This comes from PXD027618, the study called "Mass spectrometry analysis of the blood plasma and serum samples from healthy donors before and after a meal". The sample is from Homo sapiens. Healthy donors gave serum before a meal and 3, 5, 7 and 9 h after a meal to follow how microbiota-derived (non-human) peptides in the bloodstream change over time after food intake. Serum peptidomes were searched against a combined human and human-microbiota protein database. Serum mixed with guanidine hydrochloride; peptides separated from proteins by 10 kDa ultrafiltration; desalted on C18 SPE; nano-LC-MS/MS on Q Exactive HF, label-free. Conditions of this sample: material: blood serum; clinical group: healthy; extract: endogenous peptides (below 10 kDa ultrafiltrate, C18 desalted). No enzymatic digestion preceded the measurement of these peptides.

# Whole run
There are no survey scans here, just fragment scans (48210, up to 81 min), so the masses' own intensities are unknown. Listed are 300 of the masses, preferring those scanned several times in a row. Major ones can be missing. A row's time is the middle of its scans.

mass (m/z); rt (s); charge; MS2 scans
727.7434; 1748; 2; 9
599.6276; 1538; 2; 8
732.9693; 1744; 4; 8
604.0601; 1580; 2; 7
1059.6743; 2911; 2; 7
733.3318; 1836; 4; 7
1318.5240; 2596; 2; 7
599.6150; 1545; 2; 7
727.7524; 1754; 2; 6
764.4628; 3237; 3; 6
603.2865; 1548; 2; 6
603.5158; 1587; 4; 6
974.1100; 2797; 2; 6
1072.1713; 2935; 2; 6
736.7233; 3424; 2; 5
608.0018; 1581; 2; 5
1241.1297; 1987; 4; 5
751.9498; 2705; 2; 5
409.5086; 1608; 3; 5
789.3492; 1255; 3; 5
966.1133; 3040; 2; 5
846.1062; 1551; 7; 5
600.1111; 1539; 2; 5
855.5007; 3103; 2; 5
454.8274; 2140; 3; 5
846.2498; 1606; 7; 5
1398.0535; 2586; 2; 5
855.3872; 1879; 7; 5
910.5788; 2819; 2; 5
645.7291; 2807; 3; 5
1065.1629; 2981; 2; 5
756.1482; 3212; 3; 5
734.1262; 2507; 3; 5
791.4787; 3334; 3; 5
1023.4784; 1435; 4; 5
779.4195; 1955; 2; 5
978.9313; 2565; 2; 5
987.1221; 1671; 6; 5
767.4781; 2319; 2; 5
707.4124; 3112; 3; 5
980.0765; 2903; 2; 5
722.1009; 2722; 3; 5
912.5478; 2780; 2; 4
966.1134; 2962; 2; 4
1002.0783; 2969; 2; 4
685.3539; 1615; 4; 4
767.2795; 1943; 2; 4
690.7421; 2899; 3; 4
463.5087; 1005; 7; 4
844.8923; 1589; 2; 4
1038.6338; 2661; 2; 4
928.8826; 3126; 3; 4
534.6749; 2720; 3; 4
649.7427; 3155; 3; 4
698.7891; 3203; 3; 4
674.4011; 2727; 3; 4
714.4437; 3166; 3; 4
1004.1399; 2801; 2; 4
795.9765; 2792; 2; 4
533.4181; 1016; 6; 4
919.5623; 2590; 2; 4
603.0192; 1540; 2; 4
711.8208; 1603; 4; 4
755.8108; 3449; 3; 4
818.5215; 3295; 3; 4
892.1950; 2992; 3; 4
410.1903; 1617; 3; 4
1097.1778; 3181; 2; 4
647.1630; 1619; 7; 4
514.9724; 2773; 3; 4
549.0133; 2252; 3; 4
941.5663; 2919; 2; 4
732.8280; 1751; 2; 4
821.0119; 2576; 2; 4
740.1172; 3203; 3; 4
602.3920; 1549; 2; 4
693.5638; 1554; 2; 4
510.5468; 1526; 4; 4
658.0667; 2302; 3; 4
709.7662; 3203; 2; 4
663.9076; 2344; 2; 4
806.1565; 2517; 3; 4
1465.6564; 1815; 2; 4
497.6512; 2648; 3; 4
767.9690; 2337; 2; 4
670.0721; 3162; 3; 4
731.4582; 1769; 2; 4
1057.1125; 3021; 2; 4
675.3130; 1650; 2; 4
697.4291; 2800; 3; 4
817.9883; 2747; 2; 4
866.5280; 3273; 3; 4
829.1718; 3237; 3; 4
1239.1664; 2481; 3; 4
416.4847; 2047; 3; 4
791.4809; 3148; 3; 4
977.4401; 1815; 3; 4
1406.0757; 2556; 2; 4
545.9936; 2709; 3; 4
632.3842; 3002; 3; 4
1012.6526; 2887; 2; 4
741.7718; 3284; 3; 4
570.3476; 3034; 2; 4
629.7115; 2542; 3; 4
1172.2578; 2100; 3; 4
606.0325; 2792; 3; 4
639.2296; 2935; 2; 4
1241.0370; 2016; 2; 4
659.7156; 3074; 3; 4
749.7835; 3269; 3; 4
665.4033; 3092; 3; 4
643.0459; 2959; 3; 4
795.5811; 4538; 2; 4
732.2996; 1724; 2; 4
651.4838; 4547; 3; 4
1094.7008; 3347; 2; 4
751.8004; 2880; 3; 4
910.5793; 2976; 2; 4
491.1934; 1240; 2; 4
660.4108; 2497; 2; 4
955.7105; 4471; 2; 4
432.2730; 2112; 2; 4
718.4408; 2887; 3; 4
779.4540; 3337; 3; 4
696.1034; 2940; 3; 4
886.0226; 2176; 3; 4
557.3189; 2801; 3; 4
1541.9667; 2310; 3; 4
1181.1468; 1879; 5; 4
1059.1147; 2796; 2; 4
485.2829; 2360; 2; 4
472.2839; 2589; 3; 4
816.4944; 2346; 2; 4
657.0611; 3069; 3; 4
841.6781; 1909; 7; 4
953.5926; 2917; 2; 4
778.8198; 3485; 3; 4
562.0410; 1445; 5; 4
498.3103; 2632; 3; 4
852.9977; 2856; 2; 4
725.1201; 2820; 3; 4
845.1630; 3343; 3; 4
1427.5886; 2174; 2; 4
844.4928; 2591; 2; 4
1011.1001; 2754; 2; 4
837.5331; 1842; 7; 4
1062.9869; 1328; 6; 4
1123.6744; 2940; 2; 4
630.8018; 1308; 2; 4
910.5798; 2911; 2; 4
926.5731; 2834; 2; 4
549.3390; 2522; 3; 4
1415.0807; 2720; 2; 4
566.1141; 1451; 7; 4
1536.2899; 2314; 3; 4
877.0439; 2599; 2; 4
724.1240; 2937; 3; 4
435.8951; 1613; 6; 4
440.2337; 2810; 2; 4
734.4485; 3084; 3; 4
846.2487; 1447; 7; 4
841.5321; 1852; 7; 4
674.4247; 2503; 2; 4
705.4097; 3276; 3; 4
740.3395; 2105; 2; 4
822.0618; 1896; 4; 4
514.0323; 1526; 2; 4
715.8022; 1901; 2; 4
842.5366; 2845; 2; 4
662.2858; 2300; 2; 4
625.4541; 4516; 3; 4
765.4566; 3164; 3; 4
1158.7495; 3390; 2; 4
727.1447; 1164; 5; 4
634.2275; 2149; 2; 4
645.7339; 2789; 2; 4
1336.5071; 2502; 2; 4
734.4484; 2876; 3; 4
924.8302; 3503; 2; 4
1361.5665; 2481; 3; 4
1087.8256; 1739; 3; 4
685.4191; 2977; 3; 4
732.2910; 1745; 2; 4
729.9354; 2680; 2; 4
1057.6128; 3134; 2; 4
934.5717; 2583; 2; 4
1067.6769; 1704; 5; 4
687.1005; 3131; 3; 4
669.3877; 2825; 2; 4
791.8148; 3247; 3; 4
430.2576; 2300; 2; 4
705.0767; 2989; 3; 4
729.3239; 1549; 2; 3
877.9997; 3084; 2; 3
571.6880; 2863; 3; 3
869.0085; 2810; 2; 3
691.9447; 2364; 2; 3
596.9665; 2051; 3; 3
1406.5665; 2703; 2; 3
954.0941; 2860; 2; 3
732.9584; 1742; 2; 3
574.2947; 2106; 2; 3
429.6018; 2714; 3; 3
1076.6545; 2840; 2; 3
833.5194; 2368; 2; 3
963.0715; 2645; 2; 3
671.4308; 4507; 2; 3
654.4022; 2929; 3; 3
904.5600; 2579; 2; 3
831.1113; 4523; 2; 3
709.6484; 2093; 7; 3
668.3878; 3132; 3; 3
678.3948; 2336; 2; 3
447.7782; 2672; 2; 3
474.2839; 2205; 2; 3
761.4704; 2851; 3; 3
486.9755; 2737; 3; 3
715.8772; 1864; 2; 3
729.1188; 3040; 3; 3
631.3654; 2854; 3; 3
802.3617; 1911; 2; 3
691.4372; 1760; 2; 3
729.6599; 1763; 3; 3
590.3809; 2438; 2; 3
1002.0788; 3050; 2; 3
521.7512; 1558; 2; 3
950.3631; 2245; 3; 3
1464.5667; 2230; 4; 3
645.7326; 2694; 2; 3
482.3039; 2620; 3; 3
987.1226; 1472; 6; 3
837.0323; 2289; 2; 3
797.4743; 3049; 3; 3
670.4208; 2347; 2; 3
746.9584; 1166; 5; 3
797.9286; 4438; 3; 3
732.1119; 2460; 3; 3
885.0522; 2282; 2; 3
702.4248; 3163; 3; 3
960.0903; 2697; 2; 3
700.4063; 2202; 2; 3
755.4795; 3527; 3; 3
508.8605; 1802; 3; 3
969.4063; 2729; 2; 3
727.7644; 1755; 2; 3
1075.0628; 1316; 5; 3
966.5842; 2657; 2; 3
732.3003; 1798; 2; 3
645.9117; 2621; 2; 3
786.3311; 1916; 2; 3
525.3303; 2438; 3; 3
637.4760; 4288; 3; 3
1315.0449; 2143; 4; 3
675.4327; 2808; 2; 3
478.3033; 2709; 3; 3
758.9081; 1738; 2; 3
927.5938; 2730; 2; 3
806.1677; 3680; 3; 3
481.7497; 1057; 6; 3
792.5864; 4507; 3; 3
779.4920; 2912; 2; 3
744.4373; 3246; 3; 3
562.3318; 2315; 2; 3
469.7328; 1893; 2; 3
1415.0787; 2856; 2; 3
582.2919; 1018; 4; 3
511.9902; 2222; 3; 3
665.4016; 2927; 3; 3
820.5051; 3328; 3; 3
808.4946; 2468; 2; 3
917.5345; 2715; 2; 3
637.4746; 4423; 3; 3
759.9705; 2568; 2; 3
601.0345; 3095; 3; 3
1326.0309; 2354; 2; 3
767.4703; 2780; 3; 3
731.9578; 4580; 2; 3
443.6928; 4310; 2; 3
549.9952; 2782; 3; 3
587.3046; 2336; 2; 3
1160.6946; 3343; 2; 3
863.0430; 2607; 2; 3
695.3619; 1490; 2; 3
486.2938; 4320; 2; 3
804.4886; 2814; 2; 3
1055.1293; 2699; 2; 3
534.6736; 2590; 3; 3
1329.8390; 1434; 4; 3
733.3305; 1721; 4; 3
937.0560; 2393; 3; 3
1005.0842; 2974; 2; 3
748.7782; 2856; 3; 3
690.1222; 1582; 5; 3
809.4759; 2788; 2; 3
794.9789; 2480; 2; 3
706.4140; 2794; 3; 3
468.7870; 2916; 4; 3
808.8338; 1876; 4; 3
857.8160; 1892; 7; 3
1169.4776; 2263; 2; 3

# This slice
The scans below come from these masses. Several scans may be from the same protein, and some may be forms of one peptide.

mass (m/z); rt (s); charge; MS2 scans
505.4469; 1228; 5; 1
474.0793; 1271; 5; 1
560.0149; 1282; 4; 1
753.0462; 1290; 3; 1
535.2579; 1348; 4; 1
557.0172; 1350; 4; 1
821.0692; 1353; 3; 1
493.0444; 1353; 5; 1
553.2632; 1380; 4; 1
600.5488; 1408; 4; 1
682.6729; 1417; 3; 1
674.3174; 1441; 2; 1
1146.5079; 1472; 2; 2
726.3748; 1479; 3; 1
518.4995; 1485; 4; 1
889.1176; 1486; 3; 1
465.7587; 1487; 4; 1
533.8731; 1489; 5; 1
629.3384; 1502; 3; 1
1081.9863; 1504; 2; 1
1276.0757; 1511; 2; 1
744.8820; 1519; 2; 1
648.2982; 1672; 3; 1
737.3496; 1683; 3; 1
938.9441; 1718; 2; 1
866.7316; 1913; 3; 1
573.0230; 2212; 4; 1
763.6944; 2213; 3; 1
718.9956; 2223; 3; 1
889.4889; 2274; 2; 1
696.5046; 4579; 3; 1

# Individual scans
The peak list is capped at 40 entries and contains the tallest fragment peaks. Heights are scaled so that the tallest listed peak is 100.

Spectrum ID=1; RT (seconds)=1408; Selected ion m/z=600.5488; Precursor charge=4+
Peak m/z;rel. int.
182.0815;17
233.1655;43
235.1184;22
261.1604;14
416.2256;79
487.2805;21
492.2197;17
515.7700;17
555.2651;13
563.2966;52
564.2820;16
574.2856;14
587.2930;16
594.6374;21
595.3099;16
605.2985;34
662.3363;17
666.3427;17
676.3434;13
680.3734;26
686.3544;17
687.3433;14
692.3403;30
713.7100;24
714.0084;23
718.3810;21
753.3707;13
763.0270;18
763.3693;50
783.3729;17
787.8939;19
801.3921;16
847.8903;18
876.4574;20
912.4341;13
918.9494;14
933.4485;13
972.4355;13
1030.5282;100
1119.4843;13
What each peak is: 416.2256 (y4) | 563.2966 (y5 +F) | 692.3403 (y6 +E) | 763.3693 (y7 +A) | 876.4574 (y8 +I) | 1030.5282 (y10 +PG) | 515.7700 (y10^2) | 783.3729 (y15^2) | 847.8903 (y16^2 +E) | 261.1604 (b2 +IF) | 918.9494 (b17^2) | 687.3433 (y13-18^2) | 753.3707 (b14-18^2) | 233.1655 (a2) | 235.1184 (internal HP)
What it could be:
- IFTNTKESSSHHPGIAEFPSRG [0.90]
Source protein: Fibrinogen alpha chain (FGA, P02671)

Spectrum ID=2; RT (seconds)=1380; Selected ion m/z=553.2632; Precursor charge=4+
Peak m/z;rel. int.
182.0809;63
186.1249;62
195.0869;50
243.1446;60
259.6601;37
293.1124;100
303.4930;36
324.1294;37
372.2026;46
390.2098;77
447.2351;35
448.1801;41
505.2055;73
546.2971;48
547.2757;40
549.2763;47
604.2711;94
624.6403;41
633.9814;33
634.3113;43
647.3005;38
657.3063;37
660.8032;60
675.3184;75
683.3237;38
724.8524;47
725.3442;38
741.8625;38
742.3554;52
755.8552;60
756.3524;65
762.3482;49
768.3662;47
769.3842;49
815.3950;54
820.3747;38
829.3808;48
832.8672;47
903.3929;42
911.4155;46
What each peak is: 182.0809 (y1 +Y) | 448.1801 (y3 +HE) | 505.2055 (y4 +G) | 604.2711 (y5 +V) | 675.3184 (y6 +A) | 762.3482 (y7 +S) | 832.8672 (y14^2) | 243.1446 (b3 +GGK) | 390.2098 (b4 +F) | 447.2351 (b5 +G) | 546.2971 (b6 +V) | 660.8032 (b12^2) | 724.8524 (b13^2 +K) | 768.3662 (b14^2 +S) | 633.9814 (b18^3) | 293.1124 (y2-18) | 657.3063 (y6-18) | 372.2026 (b4-18) | 186.1249 (internal GK) | 195.0869 (internal GH) | 324.1294 (internal GHE) | 634.3113 (b18^3 13C)
What it could be:
- GGKFGVEQDRMDKSAVGHEY [0.99]
Source protein: Src substrate cortactin (CTTN, Q14247)

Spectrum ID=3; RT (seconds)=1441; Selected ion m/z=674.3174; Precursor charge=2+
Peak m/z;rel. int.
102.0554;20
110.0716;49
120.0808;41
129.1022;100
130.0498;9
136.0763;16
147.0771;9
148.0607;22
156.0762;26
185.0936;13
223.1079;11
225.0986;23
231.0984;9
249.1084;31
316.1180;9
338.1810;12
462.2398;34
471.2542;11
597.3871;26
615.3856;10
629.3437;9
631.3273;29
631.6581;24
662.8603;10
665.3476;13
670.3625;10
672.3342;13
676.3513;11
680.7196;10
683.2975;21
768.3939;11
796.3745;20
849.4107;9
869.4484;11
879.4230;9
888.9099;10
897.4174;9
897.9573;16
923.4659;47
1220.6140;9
What each peak is: 148.0607 (y1 +E) | 249.1084 (y2 +T) | 225.0986 (b2 +SH) | 338.1810 (b3 +I) | 683.2975 (b6 +SEE) | 796.3745 (b7 +L) | 897.4174 (b8 +T) | 130.0498 (y1-18) | 231.0984 (y2-18) | 879.4230 (b8-18) | 102.0554 (immonium E) | 110.0716 (immonium H)
What it could be:
- SHISEELTTTTE [0.99]
Source protein: Beta-parvin (PARVB, Q9HBI1)

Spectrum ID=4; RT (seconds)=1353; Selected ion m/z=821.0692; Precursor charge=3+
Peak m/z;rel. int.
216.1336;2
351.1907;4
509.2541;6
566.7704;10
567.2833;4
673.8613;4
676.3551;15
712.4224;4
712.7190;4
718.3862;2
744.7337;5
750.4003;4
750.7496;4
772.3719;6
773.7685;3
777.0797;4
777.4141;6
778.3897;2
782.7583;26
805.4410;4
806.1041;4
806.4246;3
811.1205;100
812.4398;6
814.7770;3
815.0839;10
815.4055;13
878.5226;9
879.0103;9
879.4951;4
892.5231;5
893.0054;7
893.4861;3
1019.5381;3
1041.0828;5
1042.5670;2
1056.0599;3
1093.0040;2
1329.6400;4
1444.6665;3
What each peak is: 1329.6400 (y11) | 1444.6665 (y12 +D) | 216.1336 (b2 +KS) | 509.2541 (b9^2) | 566.7704 (b10^2 +D) | 1093.0040 (b19-17^2) | 815.4055 (parent-17^3)
What it could be:
- KSREGSRTDDEVVQREEEAIQ [0.60]
Source protein: Endoplasmin (HSP90B1, P14625), if the peptide is right

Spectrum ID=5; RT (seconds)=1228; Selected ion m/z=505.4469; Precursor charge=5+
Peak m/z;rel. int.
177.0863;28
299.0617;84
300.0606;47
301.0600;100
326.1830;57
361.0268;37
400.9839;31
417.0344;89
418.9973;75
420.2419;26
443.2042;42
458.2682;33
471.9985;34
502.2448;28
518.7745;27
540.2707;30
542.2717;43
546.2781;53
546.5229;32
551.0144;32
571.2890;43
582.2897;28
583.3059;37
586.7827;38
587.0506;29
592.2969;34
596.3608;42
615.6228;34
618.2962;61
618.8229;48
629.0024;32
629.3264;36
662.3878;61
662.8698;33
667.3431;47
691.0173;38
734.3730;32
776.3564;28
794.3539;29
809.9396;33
What each peak is: 177.0863 (y2 +SA) | 615.6228 (y17^3) | 571.2890 (b12^2)
What it could be:
- TGPKASHGYGGKFGVEQDRMDKSA [0.60]
Source protein: Src substrate cortactin (CTTN, Q14247), if the peptide is right

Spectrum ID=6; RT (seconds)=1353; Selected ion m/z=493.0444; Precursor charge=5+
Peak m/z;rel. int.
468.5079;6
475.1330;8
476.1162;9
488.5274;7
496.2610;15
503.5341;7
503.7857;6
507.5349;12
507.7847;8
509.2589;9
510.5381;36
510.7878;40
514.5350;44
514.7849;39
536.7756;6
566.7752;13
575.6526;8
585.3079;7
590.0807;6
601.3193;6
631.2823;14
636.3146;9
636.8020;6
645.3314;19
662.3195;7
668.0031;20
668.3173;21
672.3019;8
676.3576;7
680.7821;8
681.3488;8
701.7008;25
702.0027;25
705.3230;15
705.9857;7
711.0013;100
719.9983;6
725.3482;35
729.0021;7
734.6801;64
What each peak is: 645.3314 (b6) | 509.2589 (b9^2 +RTD) | 566.7752 (b10^2 +D) | 631.2823 (b11^2 +E) | 668.0031 (b17^3) | 711.0013 (b18^3 +E) | 734.6801 (b19^3 +A) | 672.3019 (b12-17^2)
What it could be:
- KSREGSRTDDEVVQREEEAIQ [0.90]
Source protein: Endoplasmin (HSP90B1, P14625)

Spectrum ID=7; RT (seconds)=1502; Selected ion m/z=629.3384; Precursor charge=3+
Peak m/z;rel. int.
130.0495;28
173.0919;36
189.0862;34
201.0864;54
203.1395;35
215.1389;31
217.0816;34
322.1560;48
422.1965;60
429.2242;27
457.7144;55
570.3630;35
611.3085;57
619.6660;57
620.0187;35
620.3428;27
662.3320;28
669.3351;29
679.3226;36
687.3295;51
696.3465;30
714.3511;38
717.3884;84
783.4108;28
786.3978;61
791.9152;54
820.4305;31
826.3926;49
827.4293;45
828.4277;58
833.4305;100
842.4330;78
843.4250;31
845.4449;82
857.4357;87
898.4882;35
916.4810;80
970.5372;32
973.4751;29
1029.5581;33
What each peak is: 203.1395 (y2 +LA) | 717.3884 (y7) | 845.4449 (y8 +Q) | 916.4810 (y9 +A) | 1029.5581 (y10 +L) | 201.0864 (b2 +AE) | 687.3295 (b6) | 786.3978 (b7 +V) | 857.4357 (b8 +A) | 429.2242 (b8^2) | 791.9152 (b15^2) | 842.4330 (b16^2 +T) | 827.4293 (y8-18) | 828.4277 (y8-17) | 833.4305 (b16-18^2) | 173.0919 (a2) | 215.1389 (internal TL)
What it could be:
- AETEKQVALAQGRAETLA [0.99]
Source protein: FH1/FH2 domain-containing protein 1 (FHOD1, Q9Y613)

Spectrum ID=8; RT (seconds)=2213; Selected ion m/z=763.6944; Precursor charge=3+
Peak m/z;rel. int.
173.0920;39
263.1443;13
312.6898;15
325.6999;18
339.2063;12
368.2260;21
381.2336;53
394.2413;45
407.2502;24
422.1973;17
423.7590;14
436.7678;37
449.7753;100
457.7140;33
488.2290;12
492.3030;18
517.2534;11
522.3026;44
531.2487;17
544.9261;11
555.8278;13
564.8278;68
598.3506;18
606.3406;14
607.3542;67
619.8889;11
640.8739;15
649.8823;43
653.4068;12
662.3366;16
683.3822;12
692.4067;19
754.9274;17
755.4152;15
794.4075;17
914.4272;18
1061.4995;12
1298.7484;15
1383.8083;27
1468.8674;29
What each peak is: 173.0920 (y2 +PG) | 794.4075 (y8) | 422.1973 (b7^2) | 914.4272 (b8 +A) | 457.7140 (b8^2) | 1061.4995 (b9 +F) | 531.2487 (b9^2)
What it could be:
- HRHPDEAAFFDTASTGKTFPG [0.90]
Source protein: Fibrinogen alpha chain (FGA, P02671)

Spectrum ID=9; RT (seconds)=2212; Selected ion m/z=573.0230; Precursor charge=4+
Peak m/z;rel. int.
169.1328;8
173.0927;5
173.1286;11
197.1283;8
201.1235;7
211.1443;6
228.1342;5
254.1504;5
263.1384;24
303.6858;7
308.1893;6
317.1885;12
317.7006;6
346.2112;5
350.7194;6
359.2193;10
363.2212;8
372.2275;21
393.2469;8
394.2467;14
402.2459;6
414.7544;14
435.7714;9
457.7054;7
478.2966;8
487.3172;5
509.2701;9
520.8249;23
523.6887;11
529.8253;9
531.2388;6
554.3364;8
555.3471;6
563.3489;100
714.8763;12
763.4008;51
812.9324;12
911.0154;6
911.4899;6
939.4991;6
What each peak is: 173.0927 (y2 +PG) | 531.2388 (b9^2)
What it could be:
- HRHPDEAAFFDTASTGKTFPG [0.60]
Source protein: Fibrinogen alpha chain (FGA, P02671), if the peptide is right

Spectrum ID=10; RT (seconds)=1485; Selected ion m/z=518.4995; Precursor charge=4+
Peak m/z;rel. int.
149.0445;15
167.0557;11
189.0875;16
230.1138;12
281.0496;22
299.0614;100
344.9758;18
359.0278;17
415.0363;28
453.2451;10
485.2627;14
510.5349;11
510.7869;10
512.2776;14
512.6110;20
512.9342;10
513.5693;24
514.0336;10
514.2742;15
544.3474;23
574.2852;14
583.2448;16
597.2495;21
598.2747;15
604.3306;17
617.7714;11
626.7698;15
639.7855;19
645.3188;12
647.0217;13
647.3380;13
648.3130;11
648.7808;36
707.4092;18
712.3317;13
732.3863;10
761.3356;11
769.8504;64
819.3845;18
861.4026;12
What each peak is: 648.3130 (y6) | 574.2852 (b10^2) | 712.3317 (b12^2 +FE) | 769.8504 (b13^2 +D) | 513.5693 (b13^3) | 819.3845 (b14^2 +V) | 761.3356 (b13-17^2) | 861.4026 (b15-17^2)
What it could be:
- KDRMDKNASTFEDVTQVS [0.60]
Source protein: Src substrate cortactin (CTTN, Q14247), if the peptide is right

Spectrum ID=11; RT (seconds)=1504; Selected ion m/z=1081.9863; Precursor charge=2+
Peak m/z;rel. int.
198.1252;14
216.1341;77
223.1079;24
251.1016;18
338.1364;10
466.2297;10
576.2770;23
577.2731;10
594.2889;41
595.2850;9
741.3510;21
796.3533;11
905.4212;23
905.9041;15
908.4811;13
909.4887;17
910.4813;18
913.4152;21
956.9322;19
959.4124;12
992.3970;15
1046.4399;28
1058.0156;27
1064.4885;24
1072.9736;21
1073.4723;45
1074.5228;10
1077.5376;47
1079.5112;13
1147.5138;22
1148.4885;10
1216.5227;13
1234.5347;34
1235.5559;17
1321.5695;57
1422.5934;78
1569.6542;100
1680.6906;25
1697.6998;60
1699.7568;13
What each peak is: 796.3533 (y7) | 959.4124 (y8 +Y) | 1046.4399 (y9 +S) | 1147.5138 (y10 +T) | 1234.5347 (y11 +S) | 1321.5695 (y12 +S) | 1422.5934 (y13 +T) | 1569.6542 (y14 +F) | 913.4152 (y16^2 +KQ) | 956.9322 (y17^2 +S) | 251.1016 (b2 +SY) | 338.1364 (b3 +S) | 466.2297 (b4 +K) | 594.2889 (b5 +Q) | 741.3510 (b6 +F) | 905.4212 (b16^2) | 1216.5227 (y11-18) | 1680.6906 (y15-17) | 576.2770 (b5-18) | 577.2731 (b5-17) | 223.1079 (a2) | 1072.9736 (parent-18^2) | 1073.4723 (parent-17^2) | 216.1341 (internal SK)
What it could be:
- SYSKQFTSSTSYNRGDSTF [0.99]
Source protein: Fibrinogen alpha chain (FGA, P02671)

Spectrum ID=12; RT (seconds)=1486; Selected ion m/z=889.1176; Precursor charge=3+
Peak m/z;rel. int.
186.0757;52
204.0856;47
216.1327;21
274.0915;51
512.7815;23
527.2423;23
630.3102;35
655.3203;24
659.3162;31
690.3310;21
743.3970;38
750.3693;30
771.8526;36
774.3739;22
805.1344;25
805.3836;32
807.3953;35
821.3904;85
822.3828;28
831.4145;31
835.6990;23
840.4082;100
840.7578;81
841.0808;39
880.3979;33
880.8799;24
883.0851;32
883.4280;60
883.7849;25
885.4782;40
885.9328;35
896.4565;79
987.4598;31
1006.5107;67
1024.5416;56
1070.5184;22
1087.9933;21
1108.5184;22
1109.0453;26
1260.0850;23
What each peak is: 896.4565 (y9) | 1024.5416 (y10 +K) | 512.7815 (y10^2) | 527.2423 (b5) | 690.3310 (b12^2) | 771.8526 (b13^2 +Y) | 821.3904 (b14^2 +V) | 774.3739 (b7-18) | 883.4280 (parent-17^3)
What it could be:
- (-17.03)-QGKTEKHESQKDYVKGFGGKFGVQ [0.60]
Source protein: Src substrate cortactin (CTTN, Q14247), if the peptide is right

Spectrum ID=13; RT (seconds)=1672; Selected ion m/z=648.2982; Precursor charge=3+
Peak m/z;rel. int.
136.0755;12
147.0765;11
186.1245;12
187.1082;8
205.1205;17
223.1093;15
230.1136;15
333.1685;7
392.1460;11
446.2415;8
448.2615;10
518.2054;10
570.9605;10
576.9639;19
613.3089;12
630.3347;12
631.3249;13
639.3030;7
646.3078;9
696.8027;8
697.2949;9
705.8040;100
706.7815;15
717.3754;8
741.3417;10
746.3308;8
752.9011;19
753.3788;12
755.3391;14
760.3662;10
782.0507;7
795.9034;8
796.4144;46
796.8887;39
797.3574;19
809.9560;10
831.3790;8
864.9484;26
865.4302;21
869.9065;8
What each peak is: 205.1205 (y2 +VS) | 518.2054 (b4) | 646.3078 (b5 +K) | 831.3790 (b7 +NA) | 705.8040 (b12^2) | 755.3391 (b13^2 +V) | 187.1082 (y2-18) | 696.8027 (b12-18^2) | 697.2949 (b12-17^2) | 746.3308 (b13-18^2) | 797.3574 (b14-17^2) | 392.1460 (internal FED)
What it could be:
- DRMDKNASTFEDVTQVS [0.90]
Source protein: Src substrate cortactin (CTTN, Q14247)

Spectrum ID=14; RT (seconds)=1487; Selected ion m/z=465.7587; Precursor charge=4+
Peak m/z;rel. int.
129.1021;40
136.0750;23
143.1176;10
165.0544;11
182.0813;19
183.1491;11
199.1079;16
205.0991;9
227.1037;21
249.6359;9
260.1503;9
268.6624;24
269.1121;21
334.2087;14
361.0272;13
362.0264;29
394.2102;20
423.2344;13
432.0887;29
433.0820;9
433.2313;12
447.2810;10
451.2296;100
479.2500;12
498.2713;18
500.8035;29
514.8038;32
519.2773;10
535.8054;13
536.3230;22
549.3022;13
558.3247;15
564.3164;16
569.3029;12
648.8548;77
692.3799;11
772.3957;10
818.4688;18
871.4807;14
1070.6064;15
What each peak is: 182.0813 (y1 +Y) | 269.1121 (y2 +S) | 479.2500 (y4 +PL) | 772.3957 (y6 +RH) | 871.4807 (y7 +V) | 1070.6064 (y9 +AK) | 535.8054 (y9^2) | 648.8548 (y11^2 +PE) | 394.2102 (b4) | 451.2296 (b5 +G) | 564.3164 (b6 +I) | 423.2344 (a5) | 199.1079 (internal PE-28) | 227.1037 (internal PE) | 136.0750 (immonium Y)
What it could be:
- PPAQGIPEAKVRHPLSY [0.99]
Source protein: V-type immunoglobulin domain-containing suppressor of T-cell activation (VSIR, Q9H7M9)

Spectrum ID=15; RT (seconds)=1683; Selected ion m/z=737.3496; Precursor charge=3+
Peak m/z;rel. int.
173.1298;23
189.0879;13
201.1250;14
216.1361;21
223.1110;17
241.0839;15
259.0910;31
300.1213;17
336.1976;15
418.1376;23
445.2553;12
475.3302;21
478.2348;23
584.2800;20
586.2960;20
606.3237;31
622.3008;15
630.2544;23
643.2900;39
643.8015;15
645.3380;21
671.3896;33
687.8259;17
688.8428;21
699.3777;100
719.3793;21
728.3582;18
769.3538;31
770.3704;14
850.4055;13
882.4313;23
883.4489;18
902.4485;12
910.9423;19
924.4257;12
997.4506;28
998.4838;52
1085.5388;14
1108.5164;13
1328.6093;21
What each peak is: 769.3538 (y7) | 882.4313 (y8 +L) | 997.4506 (y9 +D) | 201.1250 (b2 +SL) | 586.2960 (b5 +DRN) | 699.3777 (b6 +L) | 883.4489 (b8 +PS) | 998.4838 (b9 +D) | 1085.5388 (b10 +S) | 1328.6093 (b12 +QD) | 910.9423 (b17^2) | 259.0910 (y2-18) | 173.1298 (a2) | 300.1213 (internal PSD)
What it could be:
- SLDRNLPSDSQDLGQHGLEE [0.99]
Source protein: Serglycin (SRGN, P10124)

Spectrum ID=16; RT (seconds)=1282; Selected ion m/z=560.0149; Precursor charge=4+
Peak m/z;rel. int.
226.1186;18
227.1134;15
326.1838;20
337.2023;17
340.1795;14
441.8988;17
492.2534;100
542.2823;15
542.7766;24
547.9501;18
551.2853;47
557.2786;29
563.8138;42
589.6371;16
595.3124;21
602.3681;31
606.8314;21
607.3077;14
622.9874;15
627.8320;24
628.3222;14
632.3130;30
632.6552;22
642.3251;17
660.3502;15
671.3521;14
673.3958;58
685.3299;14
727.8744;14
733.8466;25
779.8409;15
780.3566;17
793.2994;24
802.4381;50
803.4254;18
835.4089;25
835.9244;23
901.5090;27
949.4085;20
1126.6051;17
What each peak is: 793.2994 (y6) | 949.4085 (y8 +GV) | 779.8409 (y14^2) | 340.1795 (b7^2)
What it could be:
- TGPKASHGYGGKFGVEQDRMD [0.60]
Source protein: Src substrate cortactin (CTTN, Q14247), if the peptide is right

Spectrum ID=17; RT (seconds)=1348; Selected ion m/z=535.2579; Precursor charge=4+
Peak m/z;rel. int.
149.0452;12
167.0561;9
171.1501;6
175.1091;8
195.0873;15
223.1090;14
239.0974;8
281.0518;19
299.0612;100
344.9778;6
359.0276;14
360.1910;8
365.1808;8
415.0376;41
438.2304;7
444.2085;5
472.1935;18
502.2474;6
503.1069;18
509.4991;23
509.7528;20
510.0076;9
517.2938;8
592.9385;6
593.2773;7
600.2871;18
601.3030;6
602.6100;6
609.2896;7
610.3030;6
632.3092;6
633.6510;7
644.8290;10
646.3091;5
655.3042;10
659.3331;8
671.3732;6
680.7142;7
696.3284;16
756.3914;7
What each peak is: 175.1091 (y2 +VG) | 696.3284 (y13^2) | 195.0873 (b2 +HG) | 472.1935 (b5 +YGG) | 600.2871 (b6 +K) | 602.6100 (b16^3) | 655.3042 (b18^3 +SA) | 609.2896 (y11-18^2) | 365.1808 (b7-18^2)
What it could be:
- HGYGGKFGVEQDRMDKSAVG [0.90]
Source protein: Src substrate cortactin (CTTN, Q14247)

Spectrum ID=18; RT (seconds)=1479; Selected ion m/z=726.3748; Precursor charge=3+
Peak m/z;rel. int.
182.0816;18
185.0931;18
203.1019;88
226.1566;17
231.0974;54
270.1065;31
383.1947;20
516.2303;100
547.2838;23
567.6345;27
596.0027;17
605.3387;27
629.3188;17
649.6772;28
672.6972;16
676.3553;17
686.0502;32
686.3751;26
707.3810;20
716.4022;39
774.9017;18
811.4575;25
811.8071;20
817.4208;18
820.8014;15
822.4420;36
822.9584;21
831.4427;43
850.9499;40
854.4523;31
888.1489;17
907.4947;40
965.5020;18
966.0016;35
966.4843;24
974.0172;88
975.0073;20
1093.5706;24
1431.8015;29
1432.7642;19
What each peak is: 516.2303 (y5) | 629.3188 (y6 +I) | 854.4523 (y8 +PK) | 974.0172 (y17^2) | 649.6772 (y17^3) | 231.0974 (b2 +TE) | 774.9017 (b13^2) | 831.4427 (b14^2 +I) | 966.0016 (b17^2 +PGD) | 965.5020 (y9-18) | 966.4843 (y9-17) | 822.4420 (b14-18^2) | 203.1019 (a2) | 226.1566 (internal PK) | 270.1065 (internal PGD) | 383.1947 (internal IPGD)
What it could be:
- TEPQRPVKEEEPKIPGDLD [0.90]
Source protein: Megakaryocyte and platelet inhibitory receptor G6b (MPIG6B, O95866)

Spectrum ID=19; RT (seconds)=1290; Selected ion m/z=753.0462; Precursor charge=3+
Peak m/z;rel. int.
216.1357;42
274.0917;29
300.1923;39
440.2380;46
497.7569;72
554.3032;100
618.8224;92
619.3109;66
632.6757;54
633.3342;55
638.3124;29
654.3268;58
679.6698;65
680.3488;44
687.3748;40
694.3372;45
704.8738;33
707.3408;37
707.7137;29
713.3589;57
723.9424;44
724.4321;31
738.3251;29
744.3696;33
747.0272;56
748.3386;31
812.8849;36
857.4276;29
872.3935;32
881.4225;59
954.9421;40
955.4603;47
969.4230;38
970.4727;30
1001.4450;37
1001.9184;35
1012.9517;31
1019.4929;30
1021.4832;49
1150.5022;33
What each peak is: 633.3342 (y5) | 1021.4832 (y9) | 440.2380 (b7^2) | 497.7569 (b8^2 +D) | 554.3032 (b9^2 +L) | 618.8224 (b10^2 +E) | 654.3268 (b11^2 +A) | 704.8738 (b12^2 +T) | 812.8849 (b14^2 +SE) | 881.4225 (b15^2 +H) | 744.3696 (y6-18) | 747.0272 (parent-18^3)
What it could be:
- HLRNKTEDLEATSEHFKTT [0.90]
Source protein: Vesicle-associated membrane protein 8 (VAMP8, Q9BV40)

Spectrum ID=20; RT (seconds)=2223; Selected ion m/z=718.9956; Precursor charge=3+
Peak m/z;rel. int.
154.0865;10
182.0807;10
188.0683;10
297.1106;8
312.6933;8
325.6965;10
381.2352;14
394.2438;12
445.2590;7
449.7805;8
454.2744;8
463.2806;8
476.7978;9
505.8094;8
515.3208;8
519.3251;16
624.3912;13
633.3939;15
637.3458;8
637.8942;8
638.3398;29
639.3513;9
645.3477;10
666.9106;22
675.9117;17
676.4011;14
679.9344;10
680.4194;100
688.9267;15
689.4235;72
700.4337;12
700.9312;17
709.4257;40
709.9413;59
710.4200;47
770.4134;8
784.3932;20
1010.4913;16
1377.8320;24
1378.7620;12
What each peak is: 182.0807 (y1 +Y) | 297.1106 (y2 +D) | 784.3932 (b8) | 1010.4913 (b10 +PE) | 637.3458 (b7-18)
What it could be:
- RGPVSGTEPEPVYSMEAADY [0.60]
Source protein: Src substrate cortactin (CTTN, Q14247), if the peptide is right

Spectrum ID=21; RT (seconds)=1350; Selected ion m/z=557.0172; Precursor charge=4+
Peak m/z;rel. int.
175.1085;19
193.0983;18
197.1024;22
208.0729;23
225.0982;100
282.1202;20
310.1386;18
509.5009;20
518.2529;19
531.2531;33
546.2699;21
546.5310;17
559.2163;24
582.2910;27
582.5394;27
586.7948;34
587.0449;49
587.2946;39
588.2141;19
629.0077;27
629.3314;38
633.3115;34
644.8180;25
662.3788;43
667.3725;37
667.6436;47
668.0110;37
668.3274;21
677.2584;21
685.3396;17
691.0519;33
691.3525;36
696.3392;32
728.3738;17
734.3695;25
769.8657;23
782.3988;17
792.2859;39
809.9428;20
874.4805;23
Compared with scan 17, the neutral mass is about 87.04 Da heavier. Shared peaks include that scan's y2 and y13^2. Moved by the same mass: that scan's b2 to 282.1202 (b3 here).
What each peak is: 175.1085 (y2 +VG) | 696.3392 (y13^2) | 769.8657 (y14^2 +F) | 667.6436 (y19^3) | 225.0982 (b2 +SH) | 282.1202 (b3 +G) | 559.2163 (b6 +YGG) | 197.1024 (a2)
What it could be:
- SHGYGGKFGVEQDRMDKSAVG [0.90]
Source protein: Src substrate cortactin (CTTN, Q14247)

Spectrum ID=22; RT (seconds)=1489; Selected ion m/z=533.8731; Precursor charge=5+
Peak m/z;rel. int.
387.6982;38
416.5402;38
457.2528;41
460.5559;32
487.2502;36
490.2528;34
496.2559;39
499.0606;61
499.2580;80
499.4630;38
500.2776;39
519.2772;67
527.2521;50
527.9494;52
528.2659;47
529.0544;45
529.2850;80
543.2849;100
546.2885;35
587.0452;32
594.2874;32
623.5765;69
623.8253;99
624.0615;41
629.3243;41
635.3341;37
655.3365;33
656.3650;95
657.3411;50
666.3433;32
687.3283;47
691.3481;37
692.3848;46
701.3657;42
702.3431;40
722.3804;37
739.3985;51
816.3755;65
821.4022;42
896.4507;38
What each peak is: 692.3848 (y7) | 896.4507 (y9 +GF) | 701.3657 (y13^2) | 527.2521 (b5) | 655.3365 (b6 +K) | 460.5559 (b12^3) | 821.4022 (b14^2 +YV) | 635.3341 (y12-17^2) | 387.6982 (b7-18^2) | 623.8253 (b11-18^2)
What it could be:
- (-17.03)-QGKTEKHESQKDYVKGFGGKFGVQ [0.90]
Source protein: Src substrate cortactin (CTTN, Q14247)

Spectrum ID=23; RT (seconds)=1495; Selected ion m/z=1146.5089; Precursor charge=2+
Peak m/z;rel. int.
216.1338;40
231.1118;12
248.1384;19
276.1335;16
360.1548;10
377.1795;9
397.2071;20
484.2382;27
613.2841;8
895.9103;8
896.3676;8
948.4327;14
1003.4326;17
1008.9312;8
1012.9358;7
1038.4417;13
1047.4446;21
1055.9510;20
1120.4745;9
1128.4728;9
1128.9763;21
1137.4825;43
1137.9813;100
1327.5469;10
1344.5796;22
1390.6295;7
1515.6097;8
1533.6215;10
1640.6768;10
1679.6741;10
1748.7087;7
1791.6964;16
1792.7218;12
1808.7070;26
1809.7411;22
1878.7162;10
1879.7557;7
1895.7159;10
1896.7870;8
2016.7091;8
What each peak is: 397.2071 (y3 +KSY) | 484.2382 (y4 +S) | 613.2841 (y5 +E) | 948.4327 (y8 +STF) | 1120.4745 (y10 +GD) | 1390.6295 (y12 +NR) | 1008.9312 (y18^2) | 276.1335 (b2 +QF) | 377.1795 (b3 +T) | 1344.5796 (b12) | 1055.9510 (b19^2) | 360.1548 (b3-17) | 1327.5469 (b12-17) | 1515.6097 (b14-17) | 896.3676 (b16-17^2) | 1003.4326 (b18-18^2) | 1047.4446 (b19-17^2) | 248.1384 (a2) | 1137.4825 (parent-18^2) | 1137.9813 (parent-17^2) | 216.1338 (internal SK)
What it could be:
- QFTSSTSYNRGDSTFESKSY [0.90]
Source protein: Fibrinogen alpha chain (FGA, P02671)

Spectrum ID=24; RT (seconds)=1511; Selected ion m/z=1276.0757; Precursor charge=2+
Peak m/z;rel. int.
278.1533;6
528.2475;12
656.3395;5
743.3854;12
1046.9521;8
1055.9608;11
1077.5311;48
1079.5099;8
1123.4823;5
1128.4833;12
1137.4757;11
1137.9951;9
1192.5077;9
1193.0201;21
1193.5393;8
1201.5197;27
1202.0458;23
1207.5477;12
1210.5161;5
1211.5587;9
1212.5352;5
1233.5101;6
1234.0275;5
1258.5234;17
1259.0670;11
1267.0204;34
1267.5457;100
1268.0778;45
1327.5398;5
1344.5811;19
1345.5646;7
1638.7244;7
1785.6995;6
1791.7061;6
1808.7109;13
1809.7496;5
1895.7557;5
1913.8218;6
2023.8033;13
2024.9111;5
Relative to scan 23, the neutral mass is about 259.13 Da heavier. Recurring here: scan 23's b12 and b19^2. Shifted by that mass: that scan's y3 to 656.3395 (y5 here), y4 to 743.3854 (y6 here), y8 to 1207.5477 (y10 here).
What each peak is: 278.1533 (y2 +KM) | 528.2475 (y4 +SY) | 656.3395 (y5 +K) | 743.3854 (y6 +S) | 1207.5477 (y10) | 1344.5811 (b12) | 1055.9608 (b19^2) | 1211.5587 (b11-18) | 1212.5352 (b11-17) | 1327.5398 (b12-17) | 1046.9521 (b19-18^2) | 1128.4833 (b20-18^2) | 1193.0201 (b21-17^2) | 1267.5457 (parent-17^2)
What it could be:
- QFTSSTSYNRGDSTFESKSYKM [0.90]
Source protein: Fibrinogen alpha chain (FGA, P02671)

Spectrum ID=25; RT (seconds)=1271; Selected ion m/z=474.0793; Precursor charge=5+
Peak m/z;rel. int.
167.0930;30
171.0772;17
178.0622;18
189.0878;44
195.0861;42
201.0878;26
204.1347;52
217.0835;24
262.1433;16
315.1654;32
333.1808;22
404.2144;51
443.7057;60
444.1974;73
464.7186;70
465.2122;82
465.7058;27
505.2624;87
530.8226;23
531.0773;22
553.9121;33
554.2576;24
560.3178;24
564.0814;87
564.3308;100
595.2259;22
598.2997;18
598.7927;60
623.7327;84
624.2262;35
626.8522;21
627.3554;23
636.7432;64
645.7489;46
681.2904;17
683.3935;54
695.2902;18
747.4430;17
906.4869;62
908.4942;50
What each peak is: 262.1433 (y2 +KD) | 683.3935 (b11^2)
What it could be:
- IFRPKHTRISELKAEAVKKD [0.60]
Source protein: Insulin-like growth factor-binding protein 5 (IGFBP5, P24593), if the peptide is right

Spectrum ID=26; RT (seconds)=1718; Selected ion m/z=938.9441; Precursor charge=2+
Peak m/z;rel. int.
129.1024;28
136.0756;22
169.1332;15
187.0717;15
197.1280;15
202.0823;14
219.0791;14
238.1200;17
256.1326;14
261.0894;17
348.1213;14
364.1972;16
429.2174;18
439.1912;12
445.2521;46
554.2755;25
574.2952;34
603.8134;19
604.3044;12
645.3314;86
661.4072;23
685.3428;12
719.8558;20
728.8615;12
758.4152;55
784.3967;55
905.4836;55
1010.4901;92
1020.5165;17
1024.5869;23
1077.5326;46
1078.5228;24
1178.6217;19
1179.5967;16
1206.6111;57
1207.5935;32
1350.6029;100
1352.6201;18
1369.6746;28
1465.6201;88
What each peak is: 784.3967 (b8) | 1010.4901 (b10 +PE) | 554.2755 (b11^2 +P) | 1206.6111 (b12 +V) | 603.8134 (b12^2) | 1369.6746 (b13 +Y) | 685.3428 (b13^2) | 728.8615 (b14^2 +S) | 719.8558 (b14-18^2) | 1178.6217 (a12) | 348.1213 (internal SME) | 136.0756 (immonium Y)
What it could be:
- RGPVSGTEPEPVYSMEAA [0.90]
Source protein: Src substrate cortactin (CTTN, Q14247)

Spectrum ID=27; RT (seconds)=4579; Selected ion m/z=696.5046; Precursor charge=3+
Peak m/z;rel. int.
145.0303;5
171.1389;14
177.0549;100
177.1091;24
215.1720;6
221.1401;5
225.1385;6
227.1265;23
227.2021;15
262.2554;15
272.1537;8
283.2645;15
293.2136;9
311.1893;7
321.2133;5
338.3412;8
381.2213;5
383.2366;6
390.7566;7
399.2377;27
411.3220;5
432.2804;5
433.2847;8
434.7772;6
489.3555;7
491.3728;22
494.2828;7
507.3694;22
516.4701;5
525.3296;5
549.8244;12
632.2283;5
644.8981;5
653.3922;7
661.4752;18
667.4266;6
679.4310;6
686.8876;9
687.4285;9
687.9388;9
What each peak is: -
What it could be: unknown

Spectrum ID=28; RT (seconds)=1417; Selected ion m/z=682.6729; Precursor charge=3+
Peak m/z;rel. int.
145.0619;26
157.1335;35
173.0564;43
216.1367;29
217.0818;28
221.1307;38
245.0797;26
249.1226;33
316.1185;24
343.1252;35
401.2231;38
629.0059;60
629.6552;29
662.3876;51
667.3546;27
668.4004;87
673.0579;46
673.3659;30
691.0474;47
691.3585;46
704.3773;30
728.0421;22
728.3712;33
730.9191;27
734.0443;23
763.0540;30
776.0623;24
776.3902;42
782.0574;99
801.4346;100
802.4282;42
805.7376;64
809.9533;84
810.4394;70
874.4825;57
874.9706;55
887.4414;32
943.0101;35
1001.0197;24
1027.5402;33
What each peak is: 704.3773 (y6) | 801.4346 (y7 +P) | 401.2231 (y7^2) | 1027.5402 (y9 +PE) | 887.4414 (b9-18) | 157.1335 (a2)
What it could be:
- AISEAAAQYNPEPPPPRTH [0.60]
Source protein: Calpain small subunit 1 (CAPNS1, P04632), if the peptide is right

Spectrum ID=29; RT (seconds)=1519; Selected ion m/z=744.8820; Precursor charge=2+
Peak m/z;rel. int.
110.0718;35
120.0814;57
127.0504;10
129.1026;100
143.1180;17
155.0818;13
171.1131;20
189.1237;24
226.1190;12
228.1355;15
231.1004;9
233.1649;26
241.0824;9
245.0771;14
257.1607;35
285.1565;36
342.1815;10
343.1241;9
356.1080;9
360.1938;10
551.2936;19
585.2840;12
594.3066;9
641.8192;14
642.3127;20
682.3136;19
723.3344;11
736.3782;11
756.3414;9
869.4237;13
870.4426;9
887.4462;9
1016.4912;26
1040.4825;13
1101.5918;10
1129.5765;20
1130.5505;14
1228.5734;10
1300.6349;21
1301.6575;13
What each peak is: 189.1237 (y2 +LG) | 1016.4912 (b14) | 1129.5765 (b15 +L) | 1300.6349 (b18 +GGG) | 171.1131 (y2-18) | 228.1355 (y3-18) | 285.1565 (y4-18) | 585.2840 (b16-17^2) | 641.8192 (b18-18^2) | 642.3127 (b18-17^2) | 233.1649 (a2) | 120.0814 (immonium F)
What it could be:
- FLKGGGGGGGGGGGLGGGLG [0.60]
Source protein: Calpain small subunit 1 (CAPNS1, P04632), if the peptide is right

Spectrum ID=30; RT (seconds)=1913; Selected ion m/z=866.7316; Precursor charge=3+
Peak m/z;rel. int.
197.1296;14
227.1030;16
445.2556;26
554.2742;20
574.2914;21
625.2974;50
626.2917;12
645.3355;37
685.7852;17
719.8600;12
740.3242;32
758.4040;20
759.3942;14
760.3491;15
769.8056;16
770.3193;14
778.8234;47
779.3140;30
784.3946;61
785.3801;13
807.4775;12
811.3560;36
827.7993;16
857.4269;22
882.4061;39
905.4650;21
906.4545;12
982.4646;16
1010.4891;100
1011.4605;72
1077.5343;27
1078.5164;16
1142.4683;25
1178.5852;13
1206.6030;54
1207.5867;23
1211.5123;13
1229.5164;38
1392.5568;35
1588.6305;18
Relative to scan 26, this peptide measures about 721.30 Da heavier. Shared peaks include scan 26's b8, b10, b11^2 and b12.
What each peak is: 625.2974 (y5) | 740.3242 (y6 +D) | 811.3560 (y7 +A) | 882.4061 (y8 +A) | 1142.4683 (y10 +ME) | 1229.5164 (y11 +S) | 1392.5568 (y12 +Y) | 784.3946 (b8) | 1010.4891 (b10 +PE) | 554.2742 (b11^2 +P) | 1206.6030 (b12 +V) | 1211.5123 (y11-18) | 719.8600 (b14-18^2) | 785.3801 (b15-18^2) | 197.1296 (internal PV) | 227.1030 (internal EP)
What it could be:
- RGPVSGTEPEPVYSMEAADYREAS [0.90]
Source protein: Src substrate cortactin (CTTN, Q14247)

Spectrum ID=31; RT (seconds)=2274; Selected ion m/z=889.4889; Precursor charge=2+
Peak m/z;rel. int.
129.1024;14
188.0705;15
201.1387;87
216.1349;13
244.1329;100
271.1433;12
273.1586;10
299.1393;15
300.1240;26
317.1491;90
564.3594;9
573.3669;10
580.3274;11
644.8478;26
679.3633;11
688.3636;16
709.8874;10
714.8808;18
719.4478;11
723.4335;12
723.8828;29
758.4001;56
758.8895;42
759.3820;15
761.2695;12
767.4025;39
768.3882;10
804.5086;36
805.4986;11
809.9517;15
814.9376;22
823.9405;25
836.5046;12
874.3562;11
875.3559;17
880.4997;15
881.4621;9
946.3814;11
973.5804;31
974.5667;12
What each peak is: 216.1349 (b2 +SK) | 723.4335 (b6) | 836.5046 (b7 +I) | 973.5804 (b8 +H) | 580.3274 (b9^2 +W) | 644.8478 (b10^2 +E) | 688.3636 (b11^2 +S) | 723.8828 (b12^2 +A) | 767.4025 (b13^2 +S) | 823.9405 (b14^2 +L) | 679.3633 (b11-18^2) | 714.8808 (b12-18^2) | 758.4001 (b13-18^2) | 758.8895 (b13-17^2) | 814.9376 (b14-18^2)
What it could be:
- SKITHRIHWESASLL [0.99]
Source protein: Complement C3 (C3, P01024)

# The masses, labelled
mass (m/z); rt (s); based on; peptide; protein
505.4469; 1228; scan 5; TGPKASHGYGGKFGVEQDRMDKSA (uncertain); CTTN, if the peptide is right
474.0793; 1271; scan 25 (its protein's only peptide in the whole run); IFRPKHTRISELKAEAVKKD (uncertain); IGFBP5, if the peptide is right (rests on one peptide)
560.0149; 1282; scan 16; TGPKASHGYGGKFGVEQDRMD (uncertain); CTTN, if the peptide is right
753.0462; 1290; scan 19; HLRNKTEDLEATSEHFKTT; VAMP8
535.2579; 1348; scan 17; HGYGGKFGVEQDRMDKSAVG; CTTN
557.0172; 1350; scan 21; SHGYGGKFGVEQDRMDKSAVG; CTTN
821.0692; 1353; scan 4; KSREGSRTDDEVVQREEEAIQ (uncertain); HSP90B1, if the peptide is right
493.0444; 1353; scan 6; KSREGSRTDDEVVQREEEAIQ; HSP90B1
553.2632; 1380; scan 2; GGKFGVEQDRMDKSAVGHEY; CTTN
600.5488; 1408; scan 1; IFTNTKESSSHHPGIAEFPSRG; FGA
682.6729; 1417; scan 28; AISEAAAQYNPEPPPPRTH (uncertain); CAPNS1, if the peptide is right
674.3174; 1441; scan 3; SHISEELTTTTE; PARVB
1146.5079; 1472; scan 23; QFTSSTSYNRGDSTFESKSY; FGA
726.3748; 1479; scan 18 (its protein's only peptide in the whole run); TEPQRPVKEEEPKIPGDLD; MPIG6B (rests on one peptide)
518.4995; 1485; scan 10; KDRMDKNASTFEDVTQVS (uncertain); CTTN, if the peptide is right
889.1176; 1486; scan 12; (-17.03)-QGKTEKHESQKDYVKGFGGKFGVQ (uncertain); CTTN, if the peptide is right
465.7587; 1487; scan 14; PPAQGIPEAKVRHPLSY; VSIR
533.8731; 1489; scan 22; (-17.03)-QGKTEKHESQKDYVKGFGGKFGVQ; CTTN
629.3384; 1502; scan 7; AETEKQVALAQGRAETLA; FHOD1
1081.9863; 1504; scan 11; SYSKQFTSSTSYNRGDSTF; FGA
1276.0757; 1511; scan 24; QFTSSTSYNRGDSTFESKSYKM; FGA
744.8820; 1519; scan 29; FLKGGGGGGGGGGGLGGGLG (uncertain); CAPNS1, if the peptide is right
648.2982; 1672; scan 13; DRMDKNASTFEDVTQVS; CTTN
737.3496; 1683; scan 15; SLDRNLPSDSQDLGQHGLEE; SRGN
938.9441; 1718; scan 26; RGPVSGTEPEPVYSMEAA; CTTN
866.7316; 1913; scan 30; RGPVSGTEPEPVYSMEAADYREAS; CTTN
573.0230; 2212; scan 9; HRHPDEAAFFDTASTGKTFPG (uncertain); FGA, if the peptide is right
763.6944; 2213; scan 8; HRHPDEAAFFDTASTGKTFPG; FGA
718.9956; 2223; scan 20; RGPVSGTEPEPVYSMEAADY (uncertain); CTTN, if the peptide is right
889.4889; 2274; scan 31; SKITHRIHWESASLL; C3
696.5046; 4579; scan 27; no label; -

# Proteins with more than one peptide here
- Scans 1, 8, 11, 23 and 24: 5 peptides of Fibrinogen alpha chain (FGA, P02671). These scans cover residues 511-531, 553-574 and 578-603 of its 866 residues. Scan 9 may belong here too.
- Scans 2, 13, 17, 21, 22, 26 and 30: 7 peptides of Src substrate cortactin (CTTN, Q14247). These scans cover residues 81-104, 216-239, 315-331 and 434-457 of its 550 residues. Scans 5, 10, 12, 16 and 20 may belong here too.